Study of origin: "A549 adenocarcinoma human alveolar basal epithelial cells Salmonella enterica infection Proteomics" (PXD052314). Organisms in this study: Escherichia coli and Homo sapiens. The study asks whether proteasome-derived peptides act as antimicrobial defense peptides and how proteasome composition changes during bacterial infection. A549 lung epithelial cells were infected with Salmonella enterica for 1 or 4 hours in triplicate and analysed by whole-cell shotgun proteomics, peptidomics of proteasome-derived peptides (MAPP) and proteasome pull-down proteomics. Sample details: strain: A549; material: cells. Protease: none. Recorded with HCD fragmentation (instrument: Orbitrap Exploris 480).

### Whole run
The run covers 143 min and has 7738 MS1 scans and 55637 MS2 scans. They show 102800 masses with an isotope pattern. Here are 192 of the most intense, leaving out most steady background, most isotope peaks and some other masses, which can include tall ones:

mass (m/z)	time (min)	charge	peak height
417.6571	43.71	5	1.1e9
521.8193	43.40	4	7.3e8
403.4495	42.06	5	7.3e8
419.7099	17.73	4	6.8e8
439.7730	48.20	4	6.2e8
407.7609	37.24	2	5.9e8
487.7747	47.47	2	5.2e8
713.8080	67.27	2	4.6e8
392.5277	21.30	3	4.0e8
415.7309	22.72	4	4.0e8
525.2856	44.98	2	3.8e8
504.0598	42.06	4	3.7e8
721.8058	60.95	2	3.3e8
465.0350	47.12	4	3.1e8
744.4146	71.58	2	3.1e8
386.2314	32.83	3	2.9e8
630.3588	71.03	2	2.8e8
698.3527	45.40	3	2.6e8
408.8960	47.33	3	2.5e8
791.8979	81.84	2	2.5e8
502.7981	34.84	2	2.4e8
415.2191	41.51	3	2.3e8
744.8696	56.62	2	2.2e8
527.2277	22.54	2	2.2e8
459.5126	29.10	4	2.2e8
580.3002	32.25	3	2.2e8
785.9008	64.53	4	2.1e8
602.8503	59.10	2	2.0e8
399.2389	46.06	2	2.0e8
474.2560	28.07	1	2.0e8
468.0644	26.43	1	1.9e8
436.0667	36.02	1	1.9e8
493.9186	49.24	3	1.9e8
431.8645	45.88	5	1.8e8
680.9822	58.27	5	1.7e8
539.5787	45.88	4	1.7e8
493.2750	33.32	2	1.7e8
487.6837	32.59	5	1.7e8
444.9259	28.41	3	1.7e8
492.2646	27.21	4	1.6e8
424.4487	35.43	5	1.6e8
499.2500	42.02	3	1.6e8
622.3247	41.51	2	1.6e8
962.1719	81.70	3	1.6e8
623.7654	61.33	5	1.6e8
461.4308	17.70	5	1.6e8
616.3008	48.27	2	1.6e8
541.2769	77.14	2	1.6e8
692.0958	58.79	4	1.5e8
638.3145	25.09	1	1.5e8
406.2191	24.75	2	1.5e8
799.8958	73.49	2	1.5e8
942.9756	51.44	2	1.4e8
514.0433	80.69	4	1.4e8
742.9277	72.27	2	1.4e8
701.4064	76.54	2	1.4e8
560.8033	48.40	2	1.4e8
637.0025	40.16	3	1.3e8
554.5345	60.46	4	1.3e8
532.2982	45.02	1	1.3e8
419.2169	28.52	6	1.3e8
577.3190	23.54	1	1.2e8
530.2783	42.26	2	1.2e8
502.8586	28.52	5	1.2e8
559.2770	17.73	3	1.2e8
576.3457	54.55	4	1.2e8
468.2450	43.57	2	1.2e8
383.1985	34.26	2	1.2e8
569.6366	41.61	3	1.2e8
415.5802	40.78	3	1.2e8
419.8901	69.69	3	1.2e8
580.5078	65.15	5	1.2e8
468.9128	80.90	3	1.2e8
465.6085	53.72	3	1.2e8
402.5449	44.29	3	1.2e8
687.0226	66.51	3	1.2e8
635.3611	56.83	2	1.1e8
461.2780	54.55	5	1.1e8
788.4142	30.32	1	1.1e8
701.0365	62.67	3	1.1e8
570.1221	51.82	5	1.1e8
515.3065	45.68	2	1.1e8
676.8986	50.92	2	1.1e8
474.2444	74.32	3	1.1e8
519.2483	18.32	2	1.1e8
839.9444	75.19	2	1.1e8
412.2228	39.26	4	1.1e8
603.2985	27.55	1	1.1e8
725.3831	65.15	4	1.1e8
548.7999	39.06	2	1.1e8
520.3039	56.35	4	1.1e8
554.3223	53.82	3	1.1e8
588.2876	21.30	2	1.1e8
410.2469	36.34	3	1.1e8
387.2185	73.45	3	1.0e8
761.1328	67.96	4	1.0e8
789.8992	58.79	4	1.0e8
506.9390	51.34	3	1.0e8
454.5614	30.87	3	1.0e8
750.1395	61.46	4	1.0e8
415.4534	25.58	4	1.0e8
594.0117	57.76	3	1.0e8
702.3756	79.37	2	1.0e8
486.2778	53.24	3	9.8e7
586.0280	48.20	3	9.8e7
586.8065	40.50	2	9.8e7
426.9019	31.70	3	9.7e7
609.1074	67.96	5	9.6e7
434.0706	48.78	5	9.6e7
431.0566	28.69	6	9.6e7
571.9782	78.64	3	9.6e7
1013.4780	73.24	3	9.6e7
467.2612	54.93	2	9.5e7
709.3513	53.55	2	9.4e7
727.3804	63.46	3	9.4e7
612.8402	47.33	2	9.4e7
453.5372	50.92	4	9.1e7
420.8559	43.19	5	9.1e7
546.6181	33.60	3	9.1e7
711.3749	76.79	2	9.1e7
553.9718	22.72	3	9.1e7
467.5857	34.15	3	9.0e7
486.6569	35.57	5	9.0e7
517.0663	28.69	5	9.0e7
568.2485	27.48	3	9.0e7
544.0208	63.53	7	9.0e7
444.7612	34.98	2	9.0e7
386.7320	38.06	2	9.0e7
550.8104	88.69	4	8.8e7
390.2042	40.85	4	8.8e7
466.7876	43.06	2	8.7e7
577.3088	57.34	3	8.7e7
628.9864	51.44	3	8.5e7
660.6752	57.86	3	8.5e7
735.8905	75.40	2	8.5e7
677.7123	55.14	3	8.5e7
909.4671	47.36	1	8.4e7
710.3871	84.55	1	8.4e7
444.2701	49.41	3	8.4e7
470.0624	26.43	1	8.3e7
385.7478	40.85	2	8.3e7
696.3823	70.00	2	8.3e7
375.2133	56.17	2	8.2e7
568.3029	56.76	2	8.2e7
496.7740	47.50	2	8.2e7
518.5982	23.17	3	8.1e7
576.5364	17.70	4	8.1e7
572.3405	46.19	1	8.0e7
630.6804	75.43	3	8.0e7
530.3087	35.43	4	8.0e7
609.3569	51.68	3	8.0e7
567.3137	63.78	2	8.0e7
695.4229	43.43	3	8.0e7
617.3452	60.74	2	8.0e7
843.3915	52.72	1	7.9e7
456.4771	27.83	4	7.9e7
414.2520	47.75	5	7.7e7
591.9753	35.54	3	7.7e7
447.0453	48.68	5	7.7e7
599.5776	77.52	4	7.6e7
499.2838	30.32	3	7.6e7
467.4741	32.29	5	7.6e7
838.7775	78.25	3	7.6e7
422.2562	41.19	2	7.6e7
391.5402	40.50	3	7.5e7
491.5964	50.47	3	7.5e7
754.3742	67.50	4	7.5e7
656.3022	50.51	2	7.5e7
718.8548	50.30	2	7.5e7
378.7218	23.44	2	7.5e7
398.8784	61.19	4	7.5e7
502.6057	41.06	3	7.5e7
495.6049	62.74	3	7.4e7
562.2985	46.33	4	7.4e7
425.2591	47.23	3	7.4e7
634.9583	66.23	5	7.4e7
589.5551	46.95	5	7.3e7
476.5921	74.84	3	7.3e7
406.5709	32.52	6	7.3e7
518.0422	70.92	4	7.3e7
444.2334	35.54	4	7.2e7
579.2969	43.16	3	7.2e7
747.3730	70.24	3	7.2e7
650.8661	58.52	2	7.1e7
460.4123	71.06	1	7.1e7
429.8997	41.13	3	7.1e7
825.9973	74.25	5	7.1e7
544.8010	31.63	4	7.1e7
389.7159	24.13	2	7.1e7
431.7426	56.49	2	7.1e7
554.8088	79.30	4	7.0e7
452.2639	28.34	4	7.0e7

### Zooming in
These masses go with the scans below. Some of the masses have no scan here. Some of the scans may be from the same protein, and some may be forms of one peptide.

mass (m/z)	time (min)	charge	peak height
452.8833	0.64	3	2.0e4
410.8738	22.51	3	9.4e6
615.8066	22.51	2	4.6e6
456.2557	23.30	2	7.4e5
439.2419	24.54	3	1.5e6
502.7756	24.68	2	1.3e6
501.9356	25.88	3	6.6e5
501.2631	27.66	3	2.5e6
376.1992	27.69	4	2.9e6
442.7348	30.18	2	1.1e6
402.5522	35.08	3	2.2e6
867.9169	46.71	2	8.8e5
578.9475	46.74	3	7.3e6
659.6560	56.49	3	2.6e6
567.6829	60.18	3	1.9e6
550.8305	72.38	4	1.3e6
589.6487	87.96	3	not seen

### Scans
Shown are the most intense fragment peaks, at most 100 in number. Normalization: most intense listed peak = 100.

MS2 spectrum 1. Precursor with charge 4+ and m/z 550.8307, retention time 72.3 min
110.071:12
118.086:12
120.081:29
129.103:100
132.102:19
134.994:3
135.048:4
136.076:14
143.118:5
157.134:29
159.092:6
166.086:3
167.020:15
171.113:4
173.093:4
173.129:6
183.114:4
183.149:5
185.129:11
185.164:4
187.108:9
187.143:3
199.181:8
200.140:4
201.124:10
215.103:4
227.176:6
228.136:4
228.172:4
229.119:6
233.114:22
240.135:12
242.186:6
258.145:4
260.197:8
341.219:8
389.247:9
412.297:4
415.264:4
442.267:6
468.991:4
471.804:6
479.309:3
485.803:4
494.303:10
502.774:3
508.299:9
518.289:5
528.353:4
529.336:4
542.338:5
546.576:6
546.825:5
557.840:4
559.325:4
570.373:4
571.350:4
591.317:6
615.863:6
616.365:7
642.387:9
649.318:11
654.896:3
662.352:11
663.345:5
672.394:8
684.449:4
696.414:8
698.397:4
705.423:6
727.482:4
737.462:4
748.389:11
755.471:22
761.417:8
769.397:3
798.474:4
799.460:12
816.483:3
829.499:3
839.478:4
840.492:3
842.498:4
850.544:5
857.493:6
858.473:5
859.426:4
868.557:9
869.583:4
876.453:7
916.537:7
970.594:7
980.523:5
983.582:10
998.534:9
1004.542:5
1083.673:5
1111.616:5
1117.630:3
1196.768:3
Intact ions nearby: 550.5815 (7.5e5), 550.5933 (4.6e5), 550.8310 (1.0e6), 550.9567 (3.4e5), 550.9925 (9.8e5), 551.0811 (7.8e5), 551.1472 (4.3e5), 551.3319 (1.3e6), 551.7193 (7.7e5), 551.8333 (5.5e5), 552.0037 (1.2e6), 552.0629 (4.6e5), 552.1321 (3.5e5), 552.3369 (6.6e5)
Fragment annotation:
mz,ion
132.10,y1
260.20,y2
389.25,y3
518.29,y4
649.32,y5
748.39,y6
876.45,y7
1004.54,y8
502.77,y8++
1117.63,y9
559.33,y9++
615.86,y10++
672.39,y11++
258.15,b2
442.27,b4
857.49,b8
970.59,b9
485.80,b9++
1083.67,b10
542.34,b10++
1196.77,b11
242.19,y2-H2O
859.43,y7-NH3
240.14,b2-H2O
840.49,b8-NH3
546.58,prec-NH3++++
546.83,prec-NH3++++ isotope
616.37,y10++ isotope
Matches: {"KEAIKSSLIILKQVMEEKL": "99%"}
Source protein: Proteasome subunit alpha type-5 (PSMA5, P28066)

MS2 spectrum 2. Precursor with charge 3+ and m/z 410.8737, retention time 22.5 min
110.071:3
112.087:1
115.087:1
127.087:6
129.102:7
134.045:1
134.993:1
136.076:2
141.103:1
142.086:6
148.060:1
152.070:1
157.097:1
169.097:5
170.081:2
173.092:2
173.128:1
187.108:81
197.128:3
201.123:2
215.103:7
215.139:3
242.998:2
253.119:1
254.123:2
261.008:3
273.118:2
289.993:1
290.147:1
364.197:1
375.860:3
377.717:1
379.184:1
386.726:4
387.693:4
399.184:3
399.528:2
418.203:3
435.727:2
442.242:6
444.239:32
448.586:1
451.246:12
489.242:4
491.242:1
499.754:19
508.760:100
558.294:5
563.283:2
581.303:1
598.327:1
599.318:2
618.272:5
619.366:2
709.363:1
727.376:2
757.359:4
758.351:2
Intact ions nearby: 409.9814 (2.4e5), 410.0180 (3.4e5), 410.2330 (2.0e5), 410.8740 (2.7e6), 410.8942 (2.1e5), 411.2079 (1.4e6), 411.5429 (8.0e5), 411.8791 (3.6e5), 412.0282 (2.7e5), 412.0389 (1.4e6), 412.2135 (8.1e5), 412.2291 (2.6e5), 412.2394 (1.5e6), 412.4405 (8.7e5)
Fragment annotation:
mz,ion
134.05,y1
290.15,y2
418.20,y3
489.24,y4
387.69,y6++
444.24,y7++
508.76,y8++
558.29,y9++
215.10,b2
273.12,y2-NH3
757.36,y6-NH3
379.18,y6-NH3++
435.73,y7-NH3++
499.75,y8-H2O++
187.11,a2
112.09,R-NH3 immonium
Matches: {"DVELREAQRD": "99%"}
Source protein: DNA replication licensing factor MCM3 (MCM3, P25205)

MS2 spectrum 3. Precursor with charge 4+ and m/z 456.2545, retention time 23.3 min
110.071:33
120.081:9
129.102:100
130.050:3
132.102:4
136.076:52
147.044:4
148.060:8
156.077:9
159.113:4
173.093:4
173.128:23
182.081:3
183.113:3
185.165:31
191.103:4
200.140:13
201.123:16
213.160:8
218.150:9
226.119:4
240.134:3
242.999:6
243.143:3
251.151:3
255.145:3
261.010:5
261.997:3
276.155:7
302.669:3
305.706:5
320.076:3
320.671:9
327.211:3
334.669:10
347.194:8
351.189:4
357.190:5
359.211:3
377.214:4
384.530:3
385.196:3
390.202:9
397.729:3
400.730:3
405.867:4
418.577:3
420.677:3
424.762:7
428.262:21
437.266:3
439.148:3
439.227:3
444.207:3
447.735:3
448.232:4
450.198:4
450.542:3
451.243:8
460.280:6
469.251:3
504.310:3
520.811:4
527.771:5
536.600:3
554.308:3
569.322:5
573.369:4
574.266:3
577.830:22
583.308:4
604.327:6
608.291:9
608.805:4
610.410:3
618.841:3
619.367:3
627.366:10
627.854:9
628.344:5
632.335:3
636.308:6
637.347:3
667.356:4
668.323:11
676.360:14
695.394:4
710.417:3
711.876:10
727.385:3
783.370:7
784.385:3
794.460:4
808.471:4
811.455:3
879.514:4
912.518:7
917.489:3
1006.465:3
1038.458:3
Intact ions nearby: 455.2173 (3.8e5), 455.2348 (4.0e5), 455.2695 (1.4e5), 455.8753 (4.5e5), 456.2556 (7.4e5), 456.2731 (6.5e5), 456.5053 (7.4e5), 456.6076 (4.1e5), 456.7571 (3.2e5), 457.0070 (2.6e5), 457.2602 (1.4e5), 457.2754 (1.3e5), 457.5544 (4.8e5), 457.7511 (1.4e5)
Fragment annotation:
mz,ion
218.15,y2
917.49,y8
527.77,y9++
676.36,y12++
451.24,y12+++
711.88,y13++
200.14,b2
201.12,y2-NH3
667.36,y12-H2O++
183.11,b2-NH3
110.07,H immonium
136.08,Y immonium
Matches: {"AKSLAPSIHGHDYVKKA": "80%"}
Source protein: DNA replication licensing factor MCM3 (MCM3, P25205), if the peptide is right

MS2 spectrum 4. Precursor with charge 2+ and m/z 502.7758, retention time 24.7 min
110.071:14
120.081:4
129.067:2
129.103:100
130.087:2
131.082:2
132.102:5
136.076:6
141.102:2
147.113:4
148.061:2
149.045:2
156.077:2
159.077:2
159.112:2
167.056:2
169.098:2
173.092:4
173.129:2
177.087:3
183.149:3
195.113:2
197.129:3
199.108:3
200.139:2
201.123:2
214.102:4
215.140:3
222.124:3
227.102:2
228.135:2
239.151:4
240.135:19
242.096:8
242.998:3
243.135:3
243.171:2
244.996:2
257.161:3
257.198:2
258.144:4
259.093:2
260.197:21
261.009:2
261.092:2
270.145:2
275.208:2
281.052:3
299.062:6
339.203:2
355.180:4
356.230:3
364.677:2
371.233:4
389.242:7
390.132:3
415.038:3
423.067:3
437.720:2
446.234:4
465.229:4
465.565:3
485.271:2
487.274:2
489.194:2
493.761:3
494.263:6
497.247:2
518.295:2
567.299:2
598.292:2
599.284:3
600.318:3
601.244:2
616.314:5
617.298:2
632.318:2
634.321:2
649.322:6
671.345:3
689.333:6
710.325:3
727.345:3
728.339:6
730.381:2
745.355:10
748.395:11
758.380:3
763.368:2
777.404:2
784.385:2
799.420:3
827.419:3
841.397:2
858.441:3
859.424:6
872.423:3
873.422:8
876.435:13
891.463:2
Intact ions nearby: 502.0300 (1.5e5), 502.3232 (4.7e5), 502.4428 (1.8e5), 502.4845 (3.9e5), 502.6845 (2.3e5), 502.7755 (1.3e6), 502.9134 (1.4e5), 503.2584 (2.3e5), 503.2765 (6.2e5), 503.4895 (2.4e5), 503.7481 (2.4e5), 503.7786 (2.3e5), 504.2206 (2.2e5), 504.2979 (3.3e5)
Compared with scan 1, the neutral mass is about 1195.76 Da lighter. The peaks in common include scan 1's y1, y2, y3, y5 and y6.
Fragment annotation:
mz,ion
132.10,y1
260.20,y2
389.24,y3
649.32,y5
748.40,y6
257.16,b2
356.23,b3
487.27,b4
616.31,b5
745.36,b6
243.17,y2-NH3
371.23,y3-H2O
730.38,y6-H2O
858.44,y7-H2O
859.42,y7-NH3
239.15,b2-H2O
240.14,b2-NH3
339.20,b3-NH3
599.28,b5-NH3
727.35,b6-H2O
728.34,b6-NH3
494.26,prec-NH3++
390.13,int MEE
Matches: {"KQVMEEKL": "99%"}
Source protein: Proteasome subunit alpha type-5 (PSMA5, P28066)

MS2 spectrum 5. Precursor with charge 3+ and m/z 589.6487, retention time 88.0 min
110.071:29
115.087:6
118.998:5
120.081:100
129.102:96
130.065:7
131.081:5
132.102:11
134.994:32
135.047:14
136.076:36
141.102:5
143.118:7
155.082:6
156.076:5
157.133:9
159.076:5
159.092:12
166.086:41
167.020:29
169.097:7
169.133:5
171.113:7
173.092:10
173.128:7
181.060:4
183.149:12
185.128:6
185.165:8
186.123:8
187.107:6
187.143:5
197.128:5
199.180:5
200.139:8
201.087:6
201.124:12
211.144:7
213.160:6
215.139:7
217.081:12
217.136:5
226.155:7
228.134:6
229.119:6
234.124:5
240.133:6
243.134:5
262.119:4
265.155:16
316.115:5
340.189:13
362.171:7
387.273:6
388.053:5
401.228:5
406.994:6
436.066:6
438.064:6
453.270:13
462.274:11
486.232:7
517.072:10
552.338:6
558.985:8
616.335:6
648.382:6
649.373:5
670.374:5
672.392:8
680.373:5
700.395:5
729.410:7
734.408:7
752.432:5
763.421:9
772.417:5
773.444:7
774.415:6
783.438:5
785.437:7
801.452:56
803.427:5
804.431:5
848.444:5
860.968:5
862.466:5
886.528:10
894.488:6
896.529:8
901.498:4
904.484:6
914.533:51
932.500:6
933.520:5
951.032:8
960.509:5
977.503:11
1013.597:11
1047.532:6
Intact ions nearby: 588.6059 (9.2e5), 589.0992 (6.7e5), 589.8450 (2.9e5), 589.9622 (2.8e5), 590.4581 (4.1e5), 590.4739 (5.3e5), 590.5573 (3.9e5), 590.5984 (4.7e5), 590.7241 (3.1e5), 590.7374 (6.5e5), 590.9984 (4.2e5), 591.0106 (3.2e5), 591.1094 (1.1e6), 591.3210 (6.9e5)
Fragment annotation: none
Matches: no reliable match

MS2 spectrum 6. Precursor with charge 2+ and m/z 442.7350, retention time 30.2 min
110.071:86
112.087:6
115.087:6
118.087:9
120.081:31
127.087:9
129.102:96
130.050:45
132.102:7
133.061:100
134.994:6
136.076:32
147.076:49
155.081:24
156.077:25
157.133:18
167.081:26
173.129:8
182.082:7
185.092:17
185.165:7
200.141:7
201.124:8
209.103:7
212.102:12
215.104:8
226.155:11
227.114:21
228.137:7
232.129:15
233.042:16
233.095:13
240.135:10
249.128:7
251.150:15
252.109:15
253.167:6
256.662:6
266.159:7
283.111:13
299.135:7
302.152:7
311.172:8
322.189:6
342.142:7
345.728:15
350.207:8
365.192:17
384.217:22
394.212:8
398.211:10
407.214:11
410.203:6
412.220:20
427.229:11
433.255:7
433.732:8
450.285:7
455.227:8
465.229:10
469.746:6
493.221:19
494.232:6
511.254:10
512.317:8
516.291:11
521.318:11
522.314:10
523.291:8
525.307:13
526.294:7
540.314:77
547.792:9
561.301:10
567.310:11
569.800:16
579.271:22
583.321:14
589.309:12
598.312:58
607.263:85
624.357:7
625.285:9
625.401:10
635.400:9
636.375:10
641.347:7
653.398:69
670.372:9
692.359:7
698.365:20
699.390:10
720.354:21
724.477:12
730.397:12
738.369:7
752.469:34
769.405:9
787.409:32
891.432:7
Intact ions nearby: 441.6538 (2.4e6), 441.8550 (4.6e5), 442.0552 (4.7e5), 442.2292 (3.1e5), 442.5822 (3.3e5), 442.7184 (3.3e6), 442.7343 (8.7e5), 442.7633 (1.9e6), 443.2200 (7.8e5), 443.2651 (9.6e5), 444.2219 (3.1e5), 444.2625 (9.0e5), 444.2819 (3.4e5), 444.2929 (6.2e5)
Fragment annotation:
mz,ion
227.11,y2
342.14,y3
455.23,y4
583.32,y5
730.40,y6
787.41,y7
394.21,y7++
155.08,b2
302.15,b3
398.21,b7++
209.10,y2-H2O
769.41,y7-H2O
526.29,b5-NH3
127.09,a2
433.73,prec-H2O++
110.07,H immonium
120.08,F immonium
Matches: {"PGFKLDHA": "99%"}
Source protein: UPF0696 protein C11orf68 (C11orf68, Q9H3H3)

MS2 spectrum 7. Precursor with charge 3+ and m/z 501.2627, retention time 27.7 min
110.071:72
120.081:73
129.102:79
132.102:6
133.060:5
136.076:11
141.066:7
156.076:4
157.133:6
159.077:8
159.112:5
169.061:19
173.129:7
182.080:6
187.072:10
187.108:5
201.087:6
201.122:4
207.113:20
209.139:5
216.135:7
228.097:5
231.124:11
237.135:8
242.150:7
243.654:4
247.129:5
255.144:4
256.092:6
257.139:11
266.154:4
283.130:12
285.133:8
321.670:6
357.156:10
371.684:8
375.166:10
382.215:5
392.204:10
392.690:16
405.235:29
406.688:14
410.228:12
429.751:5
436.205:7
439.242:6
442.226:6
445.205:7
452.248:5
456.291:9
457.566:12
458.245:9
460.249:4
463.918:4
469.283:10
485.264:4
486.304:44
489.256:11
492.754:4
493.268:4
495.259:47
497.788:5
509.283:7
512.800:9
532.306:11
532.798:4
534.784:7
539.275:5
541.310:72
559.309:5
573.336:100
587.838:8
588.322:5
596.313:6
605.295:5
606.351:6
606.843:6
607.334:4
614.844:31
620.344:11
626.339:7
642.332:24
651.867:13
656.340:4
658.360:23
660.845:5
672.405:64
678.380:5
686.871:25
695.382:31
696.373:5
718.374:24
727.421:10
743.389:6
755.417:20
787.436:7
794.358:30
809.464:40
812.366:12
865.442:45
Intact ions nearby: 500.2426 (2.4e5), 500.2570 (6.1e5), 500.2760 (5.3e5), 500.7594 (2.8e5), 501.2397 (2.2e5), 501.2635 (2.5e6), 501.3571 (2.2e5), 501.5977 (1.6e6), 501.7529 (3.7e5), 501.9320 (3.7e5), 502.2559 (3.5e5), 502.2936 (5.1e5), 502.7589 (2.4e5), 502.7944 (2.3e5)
Fragment annotation:
mz,ion
132.10,y1
486.30,y4
243.65,y4++
573.34,y5
672.41,y6
809.46,y7
405.24,y7++
469.28,y8++
512.80,y9++
541.31,y10++
614.84,y11++
658.36,y12++
439.24,y12+++
686.87,y13++
187.07,b2
532.31,y10-H2O++
532.80,y10-NH3++
169.06,b2-H2O
256.09,b3-H2O
812.37,b8-H2O
406.69,b8-H2O++
159.08,a2
495.26,prec-H2O+++
159.11,int VS-CO
187.11,int VS
209.14,int HV-CO
216.14,int SK
237.14,int HV
110.07,H immonium
120.08,F immonium
Matches: {"EGSFGSKHVSPRTL": "99%"}
Source protein: DNA replication licensing factor MCM3 (MCM3, P25205)

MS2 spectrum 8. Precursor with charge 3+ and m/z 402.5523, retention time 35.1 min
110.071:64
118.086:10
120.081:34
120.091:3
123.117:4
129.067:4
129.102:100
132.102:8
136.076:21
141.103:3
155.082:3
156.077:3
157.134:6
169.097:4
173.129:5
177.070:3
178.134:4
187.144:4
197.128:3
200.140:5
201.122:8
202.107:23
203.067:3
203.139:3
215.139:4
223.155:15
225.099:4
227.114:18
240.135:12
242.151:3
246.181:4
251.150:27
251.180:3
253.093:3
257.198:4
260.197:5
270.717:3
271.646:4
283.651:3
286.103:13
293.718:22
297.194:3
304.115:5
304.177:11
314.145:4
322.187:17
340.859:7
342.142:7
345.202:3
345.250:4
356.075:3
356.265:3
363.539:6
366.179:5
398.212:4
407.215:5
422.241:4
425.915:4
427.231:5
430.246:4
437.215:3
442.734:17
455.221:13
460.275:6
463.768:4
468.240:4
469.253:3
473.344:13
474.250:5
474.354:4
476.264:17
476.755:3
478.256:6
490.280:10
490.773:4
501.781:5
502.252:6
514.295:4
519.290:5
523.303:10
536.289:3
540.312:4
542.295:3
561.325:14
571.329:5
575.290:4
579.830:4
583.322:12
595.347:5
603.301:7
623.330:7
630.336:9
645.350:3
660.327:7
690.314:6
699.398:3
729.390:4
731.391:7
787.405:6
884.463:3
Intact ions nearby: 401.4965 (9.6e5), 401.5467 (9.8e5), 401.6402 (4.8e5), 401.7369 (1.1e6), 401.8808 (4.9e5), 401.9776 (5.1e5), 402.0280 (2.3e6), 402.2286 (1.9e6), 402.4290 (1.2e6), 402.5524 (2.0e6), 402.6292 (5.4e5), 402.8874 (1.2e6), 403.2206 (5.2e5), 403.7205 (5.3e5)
Relative to scan 6, this peptide measures about 321.18 Da heavier. Shared peaks include that scan's y2, y3, y4, y5 and y7. Shifted by that mass: scan 6's b2 to 476.26 (b5 here), b3 to 623.33 (b6 here).
Fragment annotation:
mz,ion
227.11,y2
342.14,y3
455.22,y4
583.32,y5
787.41,y7
884.46,y8
442.73,y8++
478.26,y9++
251.15,b2
322.19,b3
476.26,b5
623.33,b6
490.28,b9++
437.22,y4-H2O
283.65,y5-NH3++
469.25,y9-H2O++
304.18,b3-H2O
223.16,a2
366.18,int LDH
430.25,int PGFK
110.07,H immonium
120.08,F immonium
Matches: {"HLAPGFKLDHA": "99%"}
Source protein: UPF0696 protein C11orf68 (C11orf68, Q9H3H3)

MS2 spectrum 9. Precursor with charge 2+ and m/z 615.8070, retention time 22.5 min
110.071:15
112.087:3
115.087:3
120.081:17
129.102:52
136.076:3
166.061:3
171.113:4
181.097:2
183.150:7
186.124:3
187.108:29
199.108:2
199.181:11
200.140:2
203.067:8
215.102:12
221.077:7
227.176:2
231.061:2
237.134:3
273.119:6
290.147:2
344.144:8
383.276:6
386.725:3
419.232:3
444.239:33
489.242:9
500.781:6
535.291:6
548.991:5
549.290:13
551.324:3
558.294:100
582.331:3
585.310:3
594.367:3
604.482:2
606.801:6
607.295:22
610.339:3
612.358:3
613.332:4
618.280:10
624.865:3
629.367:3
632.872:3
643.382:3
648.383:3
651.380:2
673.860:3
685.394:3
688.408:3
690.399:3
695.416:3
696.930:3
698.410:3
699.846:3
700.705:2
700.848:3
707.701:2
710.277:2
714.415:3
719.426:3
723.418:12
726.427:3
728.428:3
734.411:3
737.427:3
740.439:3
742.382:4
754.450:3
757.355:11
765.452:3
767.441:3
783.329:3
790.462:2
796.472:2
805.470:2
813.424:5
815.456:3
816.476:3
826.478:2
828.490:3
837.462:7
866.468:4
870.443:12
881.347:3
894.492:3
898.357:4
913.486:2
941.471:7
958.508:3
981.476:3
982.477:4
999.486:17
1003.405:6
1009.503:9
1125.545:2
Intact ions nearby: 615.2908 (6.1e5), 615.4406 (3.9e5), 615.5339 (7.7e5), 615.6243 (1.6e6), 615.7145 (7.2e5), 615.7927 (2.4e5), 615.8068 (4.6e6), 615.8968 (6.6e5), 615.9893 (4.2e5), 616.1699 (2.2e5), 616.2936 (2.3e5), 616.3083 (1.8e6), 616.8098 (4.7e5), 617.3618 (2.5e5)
The same neutral mass as scan 2, in a different charge state and at about the same time. The peaks in common include scan 2's b2, y2, y4, y7++ and y9++.
Fragment annotation:
mz,ion
290.15,y2
489.24,y4
618.28,y5
444.24,y7++
558.29,y9++
215.10,b2
344.14,b3
613.33,b5
742.38,b6
941.47,b8
549.29,b9++
273.12,y2-NH3
757.36,y6-NH3
870.44,y7-NH3
999.49,y8-NH3
187.11,a2
606.80,prec-H2O++
607.30,prec-NH3++
112.09,R-NH3 immonium
Matches: {"DVELREAQRD": "99%"}
Source protein: DNA replication licensing factor MCM3 (MCM3, P25205)

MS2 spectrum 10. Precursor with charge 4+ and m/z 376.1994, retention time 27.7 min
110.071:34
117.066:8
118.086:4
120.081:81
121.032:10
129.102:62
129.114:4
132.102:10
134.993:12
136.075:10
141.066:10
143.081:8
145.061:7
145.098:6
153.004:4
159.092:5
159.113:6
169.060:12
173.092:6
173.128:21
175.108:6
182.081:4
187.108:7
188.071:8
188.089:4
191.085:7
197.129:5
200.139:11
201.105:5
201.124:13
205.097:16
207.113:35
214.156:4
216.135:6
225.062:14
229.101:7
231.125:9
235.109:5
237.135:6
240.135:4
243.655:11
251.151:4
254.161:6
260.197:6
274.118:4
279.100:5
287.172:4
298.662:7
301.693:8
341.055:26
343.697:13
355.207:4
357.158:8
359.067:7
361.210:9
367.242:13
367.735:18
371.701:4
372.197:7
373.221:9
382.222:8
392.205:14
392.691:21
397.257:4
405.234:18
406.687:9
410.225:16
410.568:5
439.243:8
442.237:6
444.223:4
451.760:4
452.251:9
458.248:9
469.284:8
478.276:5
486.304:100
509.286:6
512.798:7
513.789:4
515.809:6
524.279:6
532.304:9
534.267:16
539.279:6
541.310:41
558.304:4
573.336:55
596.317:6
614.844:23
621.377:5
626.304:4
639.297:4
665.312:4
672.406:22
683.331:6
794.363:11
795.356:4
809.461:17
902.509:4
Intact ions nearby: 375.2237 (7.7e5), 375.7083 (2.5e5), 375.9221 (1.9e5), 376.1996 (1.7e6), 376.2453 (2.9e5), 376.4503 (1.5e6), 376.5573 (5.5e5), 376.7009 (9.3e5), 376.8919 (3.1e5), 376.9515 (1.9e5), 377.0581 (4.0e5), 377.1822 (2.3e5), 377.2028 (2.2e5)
The same neutral mass as scan 7, in a different charge state and at about the same time. Recurring here: that scan's y6, y7, y7++, y8++, y9++, y10++, y11++ and y12+++.
Fragment annotation:
mz,ion
132.10,y1
486.30,y4
243.66,y4++
573.34,y5
287.17,y5++
672.41,y6
809.46,y7
405.23,y7++
469.28,y8++
512.80,y9++
541.31,y10++
361.21,y10+++
614.84,y11++
439.24,y12+++
458.25,y13+++
532.30,y10-H2O++
169.06,b2-H2O
406.69,b8-H2O++
371.70,prec-H2O++++
117.07,int GS-CO
145.06,int GS
159.11,int VS-CO
187.11,int VS
205.10,int FG
207.11,int SF-CO
216.14,int SK
235.11,int SF
237.14,int HV
254.16,int PR
355.21,int PRT
110.07,H immonium
120.08,F immonium
129.11,R immonium
Matches: {"EGSFGSKHVSPRTL": "99%"}
Source protein: DNA replication licensing factor MCM3 (MCM3, P25205)

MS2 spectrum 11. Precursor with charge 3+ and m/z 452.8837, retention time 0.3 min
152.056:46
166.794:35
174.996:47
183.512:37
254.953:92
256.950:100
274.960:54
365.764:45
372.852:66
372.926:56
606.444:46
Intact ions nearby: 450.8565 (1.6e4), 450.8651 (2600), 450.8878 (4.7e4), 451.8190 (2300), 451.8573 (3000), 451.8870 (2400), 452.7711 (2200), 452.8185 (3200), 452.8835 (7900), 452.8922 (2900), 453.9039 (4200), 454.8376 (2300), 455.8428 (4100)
Fragment annotation: none
Matches: no peptide assigned

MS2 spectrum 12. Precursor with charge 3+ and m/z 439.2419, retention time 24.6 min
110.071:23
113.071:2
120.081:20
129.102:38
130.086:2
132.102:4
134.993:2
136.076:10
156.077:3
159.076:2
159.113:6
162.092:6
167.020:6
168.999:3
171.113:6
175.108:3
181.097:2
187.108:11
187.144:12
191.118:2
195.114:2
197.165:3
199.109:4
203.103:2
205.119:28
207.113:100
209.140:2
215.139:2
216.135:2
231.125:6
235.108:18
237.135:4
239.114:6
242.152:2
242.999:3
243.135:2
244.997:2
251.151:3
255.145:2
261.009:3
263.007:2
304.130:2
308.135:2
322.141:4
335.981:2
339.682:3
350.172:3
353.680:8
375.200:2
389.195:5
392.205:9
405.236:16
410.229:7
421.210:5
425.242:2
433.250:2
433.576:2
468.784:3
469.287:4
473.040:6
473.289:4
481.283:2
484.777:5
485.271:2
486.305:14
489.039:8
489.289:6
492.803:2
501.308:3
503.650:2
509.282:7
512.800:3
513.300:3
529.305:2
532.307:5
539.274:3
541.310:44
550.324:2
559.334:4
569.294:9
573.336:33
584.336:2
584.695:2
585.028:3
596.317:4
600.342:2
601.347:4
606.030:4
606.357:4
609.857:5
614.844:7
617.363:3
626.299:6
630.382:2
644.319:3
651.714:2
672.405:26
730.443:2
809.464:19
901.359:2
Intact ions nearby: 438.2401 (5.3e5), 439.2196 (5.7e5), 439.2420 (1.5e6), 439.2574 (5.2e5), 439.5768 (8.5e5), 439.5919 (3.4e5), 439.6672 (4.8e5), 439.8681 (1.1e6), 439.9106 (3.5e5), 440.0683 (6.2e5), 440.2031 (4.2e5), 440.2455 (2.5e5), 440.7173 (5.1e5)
Against scan 7, this peptide measures about 186.06 Da lighter. Recurring here: that scan's y5, y6, y7, y7++, y8++, y9++, y10++ and y11++.
Fragment annotation:
mz,ion
132.10,y1
486.31,y4
573.34,y5
672.41,y6
809.46,y7
405.24,y7++
469.29,y8++
512.80,y9++
541.31,y10++
614.84,y11++
410.23,y11+++
235.11,b2
644.32,b6
215.14,y2-H2O
532.31,y10-H2O++
207.11,a2
159.11,int VS-CO
187.11,int VS
209.14,int HV-CO
216.14,int SK
237.14,int HV
110.07,H immonium
120.08,F immonium
513.30,y9++ isotope
Matches: {"SFGSKHVSPRTL": "99%"}
Source protein: DNA replication licensing factor MCM3 (MCM3, P25205)

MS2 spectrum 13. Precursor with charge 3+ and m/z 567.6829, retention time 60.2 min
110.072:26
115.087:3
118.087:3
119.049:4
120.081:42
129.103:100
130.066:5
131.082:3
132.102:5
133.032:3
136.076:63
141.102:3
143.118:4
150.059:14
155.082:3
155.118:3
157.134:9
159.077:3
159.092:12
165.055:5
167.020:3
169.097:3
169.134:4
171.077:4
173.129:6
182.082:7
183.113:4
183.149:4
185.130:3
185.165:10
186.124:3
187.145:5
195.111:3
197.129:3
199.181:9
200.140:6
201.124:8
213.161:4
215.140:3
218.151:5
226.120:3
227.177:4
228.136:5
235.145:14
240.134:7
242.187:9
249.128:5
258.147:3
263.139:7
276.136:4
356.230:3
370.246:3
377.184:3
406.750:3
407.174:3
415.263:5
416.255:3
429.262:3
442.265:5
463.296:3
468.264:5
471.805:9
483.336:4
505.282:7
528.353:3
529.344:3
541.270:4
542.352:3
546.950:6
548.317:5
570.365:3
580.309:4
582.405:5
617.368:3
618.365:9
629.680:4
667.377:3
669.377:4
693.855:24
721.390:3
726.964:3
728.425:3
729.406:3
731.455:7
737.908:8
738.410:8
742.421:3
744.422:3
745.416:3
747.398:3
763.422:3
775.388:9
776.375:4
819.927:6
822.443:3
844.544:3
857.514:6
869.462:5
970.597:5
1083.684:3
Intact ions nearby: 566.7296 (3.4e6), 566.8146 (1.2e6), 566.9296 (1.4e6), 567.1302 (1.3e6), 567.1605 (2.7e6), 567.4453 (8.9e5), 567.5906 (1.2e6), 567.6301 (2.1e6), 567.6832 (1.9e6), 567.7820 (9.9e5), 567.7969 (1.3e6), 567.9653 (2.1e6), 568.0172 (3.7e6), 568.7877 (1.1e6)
Relative to scan 1, the neutral mass is about 499.27 Da lighter. Recurring here: that scan's b2, b4, b9 and b10. Moved by the same mass: scan 1's y6 to 249.13 (y2 here), y7 to 377.18 (y3 here), y8 to 505.28 (y4 here), y9 to 618.37 (y5 here).
Fragment annotation:
mz,ion
150.06,y1
249.13,y2
377.18,y3
505.28,y4
618.37,y5
731.46,y6
844.54,y7
258.15,b2
442.27,b4
570.37,b5
744.42,b7
857.51,b8
429.26,b8++
970.60,b9
1083.68,b10
542.35,b10++
726.96,b13++
240.13,b2-H2O
Matches: {"KEAIKSSLIILKQVM": "90%"}
Source protein: Proteasome subunit alpha type-5 (PSMA5, P28066)

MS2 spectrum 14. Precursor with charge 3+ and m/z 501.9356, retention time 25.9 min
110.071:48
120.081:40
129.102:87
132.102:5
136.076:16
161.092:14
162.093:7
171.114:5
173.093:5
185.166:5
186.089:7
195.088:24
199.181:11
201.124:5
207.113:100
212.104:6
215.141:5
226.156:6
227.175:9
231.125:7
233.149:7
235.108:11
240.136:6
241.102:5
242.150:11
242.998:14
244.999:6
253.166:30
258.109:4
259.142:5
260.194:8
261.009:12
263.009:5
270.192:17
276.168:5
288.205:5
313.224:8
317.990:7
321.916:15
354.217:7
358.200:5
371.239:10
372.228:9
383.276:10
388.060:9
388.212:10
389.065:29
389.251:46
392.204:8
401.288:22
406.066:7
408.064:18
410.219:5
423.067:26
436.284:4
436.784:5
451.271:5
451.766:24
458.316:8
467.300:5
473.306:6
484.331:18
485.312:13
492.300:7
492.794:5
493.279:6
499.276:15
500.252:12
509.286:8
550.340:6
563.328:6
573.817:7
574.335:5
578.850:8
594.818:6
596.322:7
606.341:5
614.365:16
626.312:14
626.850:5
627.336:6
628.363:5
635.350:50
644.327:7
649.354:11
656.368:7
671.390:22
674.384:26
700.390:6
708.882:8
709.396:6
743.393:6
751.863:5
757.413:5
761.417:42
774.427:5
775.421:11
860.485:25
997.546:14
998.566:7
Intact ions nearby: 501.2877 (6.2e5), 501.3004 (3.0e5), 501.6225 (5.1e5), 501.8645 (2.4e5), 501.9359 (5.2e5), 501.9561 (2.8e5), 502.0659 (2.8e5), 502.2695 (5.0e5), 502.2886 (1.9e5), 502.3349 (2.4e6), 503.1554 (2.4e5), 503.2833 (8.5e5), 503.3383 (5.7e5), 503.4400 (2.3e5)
Compared with scan 12, this peptide measures about 188.08 Da heavier. Shared peaks include scan 12's b2. Moved by the same mass, divided by the ion's charge: scan 12's y4 to 674.38 (y6 here), y5 to 761.42 (y7 here), y6 to 860.49 (y8 here), y7 to 997.55 (y9 here), y7++ to 499.28 (y9++ here).
Fragment annotation:
mz,ion
674.38,y6
761.42,y7
860.49,y8
997.55,y9
499.28,y9++
563.33,y10++
635.35,y12++
708.88,y13++
235.11,b2
649.35,b12++
656.37,y6-H2O
626.31,b6-H2O
207.11,a2
371.24,int RTL
410.22,int GSKH
110.07,H immonium
120.08,F immonium
Matches: {"SFGSKHVSPRTLTS": "99%"}
Source protein: DNA replication licensing factor MCM3 (MCM3, P25205)

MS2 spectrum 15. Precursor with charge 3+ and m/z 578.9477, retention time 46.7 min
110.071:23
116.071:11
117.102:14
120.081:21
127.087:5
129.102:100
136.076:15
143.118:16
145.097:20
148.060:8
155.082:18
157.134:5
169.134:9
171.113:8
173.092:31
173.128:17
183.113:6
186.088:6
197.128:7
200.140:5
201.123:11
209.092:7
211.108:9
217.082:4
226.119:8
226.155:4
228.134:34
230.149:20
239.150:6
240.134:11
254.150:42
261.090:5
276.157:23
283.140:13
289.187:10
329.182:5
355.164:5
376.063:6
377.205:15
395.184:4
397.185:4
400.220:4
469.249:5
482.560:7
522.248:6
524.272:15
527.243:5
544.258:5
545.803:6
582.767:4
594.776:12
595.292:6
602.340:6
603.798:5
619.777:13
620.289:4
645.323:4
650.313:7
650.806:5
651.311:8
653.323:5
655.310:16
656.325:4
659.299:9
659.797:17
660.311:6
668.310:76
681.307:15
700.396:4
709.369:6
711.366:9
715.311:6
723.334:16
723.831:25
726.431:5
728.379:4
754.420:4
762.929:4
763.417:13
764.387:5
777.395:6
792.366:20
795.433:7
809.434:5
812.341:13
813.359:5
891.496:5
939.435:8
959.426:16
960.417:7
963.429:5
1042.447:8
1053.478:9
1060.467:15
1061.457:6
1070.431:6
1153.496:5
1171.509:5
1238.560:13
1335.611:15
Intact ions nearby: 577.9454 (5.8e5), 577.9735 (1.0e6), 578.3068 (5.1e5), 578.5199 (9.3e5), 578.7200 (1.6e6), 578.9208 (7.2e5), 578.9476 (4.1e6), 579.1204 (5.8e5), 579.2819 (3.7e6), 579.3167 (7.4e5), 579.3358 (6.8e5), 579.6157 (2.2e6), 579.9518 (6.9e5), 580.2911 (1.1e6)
Fragment annotation:
mz,ion
148.06,y1
276.16,y2
377.21,y3
524.27,y4
655.31,y5
792.37,y6
939.44,y7
1053.48,y8
527.24,y8++
1238.56,y10
619.78,y10++
1335.61,y11
668.31,y11++
173.09,b2
400.22,b4
582.77,y9-NH3++
659.30,y11-H2O++
659.80,y11-NH3++
723.33,y12-H2O++
723.83,y12-NH3++
155.08,b2-H2O
254.15,b3-H2O
145.10,a2
173.13,int TV-CO
183.11,int TV-H2O
186.09,int GQ
200.14,int VQ-CO
201.12,int TV
226.12,int QP
228.13,int VQ
230.15,int TK
283.14,int QPG
329.18,int TVQ
397.19,int PGQN
681.31,int PGQNFH
110.07,H immonium
120.08,F immonium
Matches: {"ATVQPGQNFHMFTKE": "99%"}
Source protein: Proteasome subunit alpha type-5 (PSMA5, P28066)

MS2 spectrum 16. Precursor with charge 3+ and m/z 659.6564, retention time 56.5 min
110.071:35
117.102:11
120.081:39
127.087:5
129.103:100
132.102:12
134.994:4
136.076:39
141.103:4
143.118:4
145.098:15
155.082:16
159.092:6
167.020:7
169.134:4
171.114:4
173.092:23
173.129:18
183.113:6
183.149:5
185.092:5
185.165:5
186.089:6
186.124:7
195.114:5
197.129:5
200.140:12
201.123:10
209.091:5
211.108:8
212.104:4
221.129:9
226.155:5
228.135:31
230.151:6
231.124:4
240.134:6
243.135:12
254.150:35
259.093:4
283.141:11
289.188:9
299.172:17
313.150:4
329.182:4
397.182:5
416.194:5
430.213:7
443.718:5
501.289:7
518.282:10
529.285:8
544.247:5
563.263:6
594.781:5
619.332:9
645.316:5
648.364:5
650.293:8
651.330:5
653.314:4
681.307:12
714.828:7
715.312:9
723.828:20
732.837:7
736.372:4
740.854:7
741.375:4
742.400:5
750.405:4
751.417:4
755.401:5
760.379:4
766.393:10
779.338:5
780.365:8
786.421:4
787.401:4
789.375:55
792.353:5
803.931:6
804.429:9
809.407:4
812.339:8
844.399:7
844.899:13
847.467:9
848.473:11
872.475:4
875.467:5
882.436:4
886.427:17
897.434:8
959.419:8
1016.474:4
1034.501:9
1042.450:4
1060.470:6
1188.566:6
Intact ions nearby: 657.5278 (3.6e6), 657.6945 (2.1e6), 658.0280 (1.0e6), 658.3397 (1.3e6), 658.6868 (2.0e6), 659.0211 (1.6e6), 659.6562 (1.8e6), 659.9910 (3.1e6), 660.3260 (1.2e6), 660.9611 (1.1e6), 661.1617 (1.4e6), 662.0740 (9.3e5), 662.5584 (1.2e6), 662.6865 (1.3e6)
Against scan 15, the neutral mass is about 242.13 Da heavier. Recurring here: scan 15's b2. Moved by the same mass: scan 15's y2 to 518.28 (y4 here), y3 to 619.33 (y5 here), y4 to 766.39 (y6 here), y5 to 897.43 (y7 here), y6 to 1034.50 (y8 here).
Fragment annotation:
mz,ion
132.10,y1
518.28,y4
619.33,y5
766.39,y6
897.43,y7
1034.50,y8
740.85,y12++
789.38,y13++
173.09,b2
243.14,y2-H2O
780.37,y13-H2O++
844.40,y14-H2O++
844.90,y14-NH3++
155.08,b2-H2O
254.15,b3-H2O
145.10,a2
283.14,int QPG
329.18,int TVQ
397.18,int PGQN
110.07,H immonium
120.08,F immonium
Matches: {"ATVQPGQNFHMFTKEEL": "99%"}
Source protein: Proteasome subunit alpha type-5 (PSMA5, P28066)

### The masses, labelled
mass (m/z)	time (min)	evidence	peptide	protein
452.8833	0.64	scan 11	no label	-
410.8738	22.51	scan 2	DVELREAQRD	MCM3
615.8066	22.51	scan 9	DVELREAQRD	MCM3
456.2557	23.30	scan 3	AKSLAPSIHGHDYVKKA (uncertain)	MCM3, if the peptide is right
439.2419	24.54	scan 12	SFGSKHVSPRTL	MCM3
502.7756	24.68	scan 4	KQVMEEKL	PSMA5
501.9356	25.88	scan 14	SFGSKHVSPRTLTS	MCM3
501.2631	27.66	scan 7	EGSFGSKHVSPRTL	MCM3
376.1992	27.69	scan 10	EGSFGSKHVSPRTL	MCM3
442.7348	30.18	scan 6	PGFKLDHA	C11orf68
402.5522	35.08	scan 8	HLAPGFKLDHA	C11orf68
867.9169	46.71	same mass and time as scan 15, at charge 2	ATVQPGQNFHMFTKE	PSMA5
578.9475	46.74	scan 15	ATVQPGQNFHMFTKE	PSMA5
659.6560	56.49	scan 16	ATVQPGQNFHMFTKEEL	PSMA5
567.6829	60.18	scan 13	KEAIKSSLIILKQVM	PSMA5
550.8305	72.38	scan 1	KEAIKSSLIILKQVMEEKL	PSMA5
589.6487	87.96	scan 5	no label	-

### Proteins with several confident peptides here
- Scans 1, 4, 13, 15 and 16: 5 peptides of Proteasome subunit alpha type-5 (PSMA5, P28066). These scans cover residues 192-210 and 218-234 of its 241 residues.
- Scans 2, 7, 9, 10, 12 and 14: 4 peptides of DNA replication licensing factor MCM3 (MCM3, P25205). These scans cover residues 9-18 and 103-118 of its 808 residues. Scan 3 may belong here too.
- Scans 6 and 8: 2 peptides of UPF0696 protein C11orf68 (C11orf68, Q9H3H3). These scans cover residues 173-183 of its 292 residues.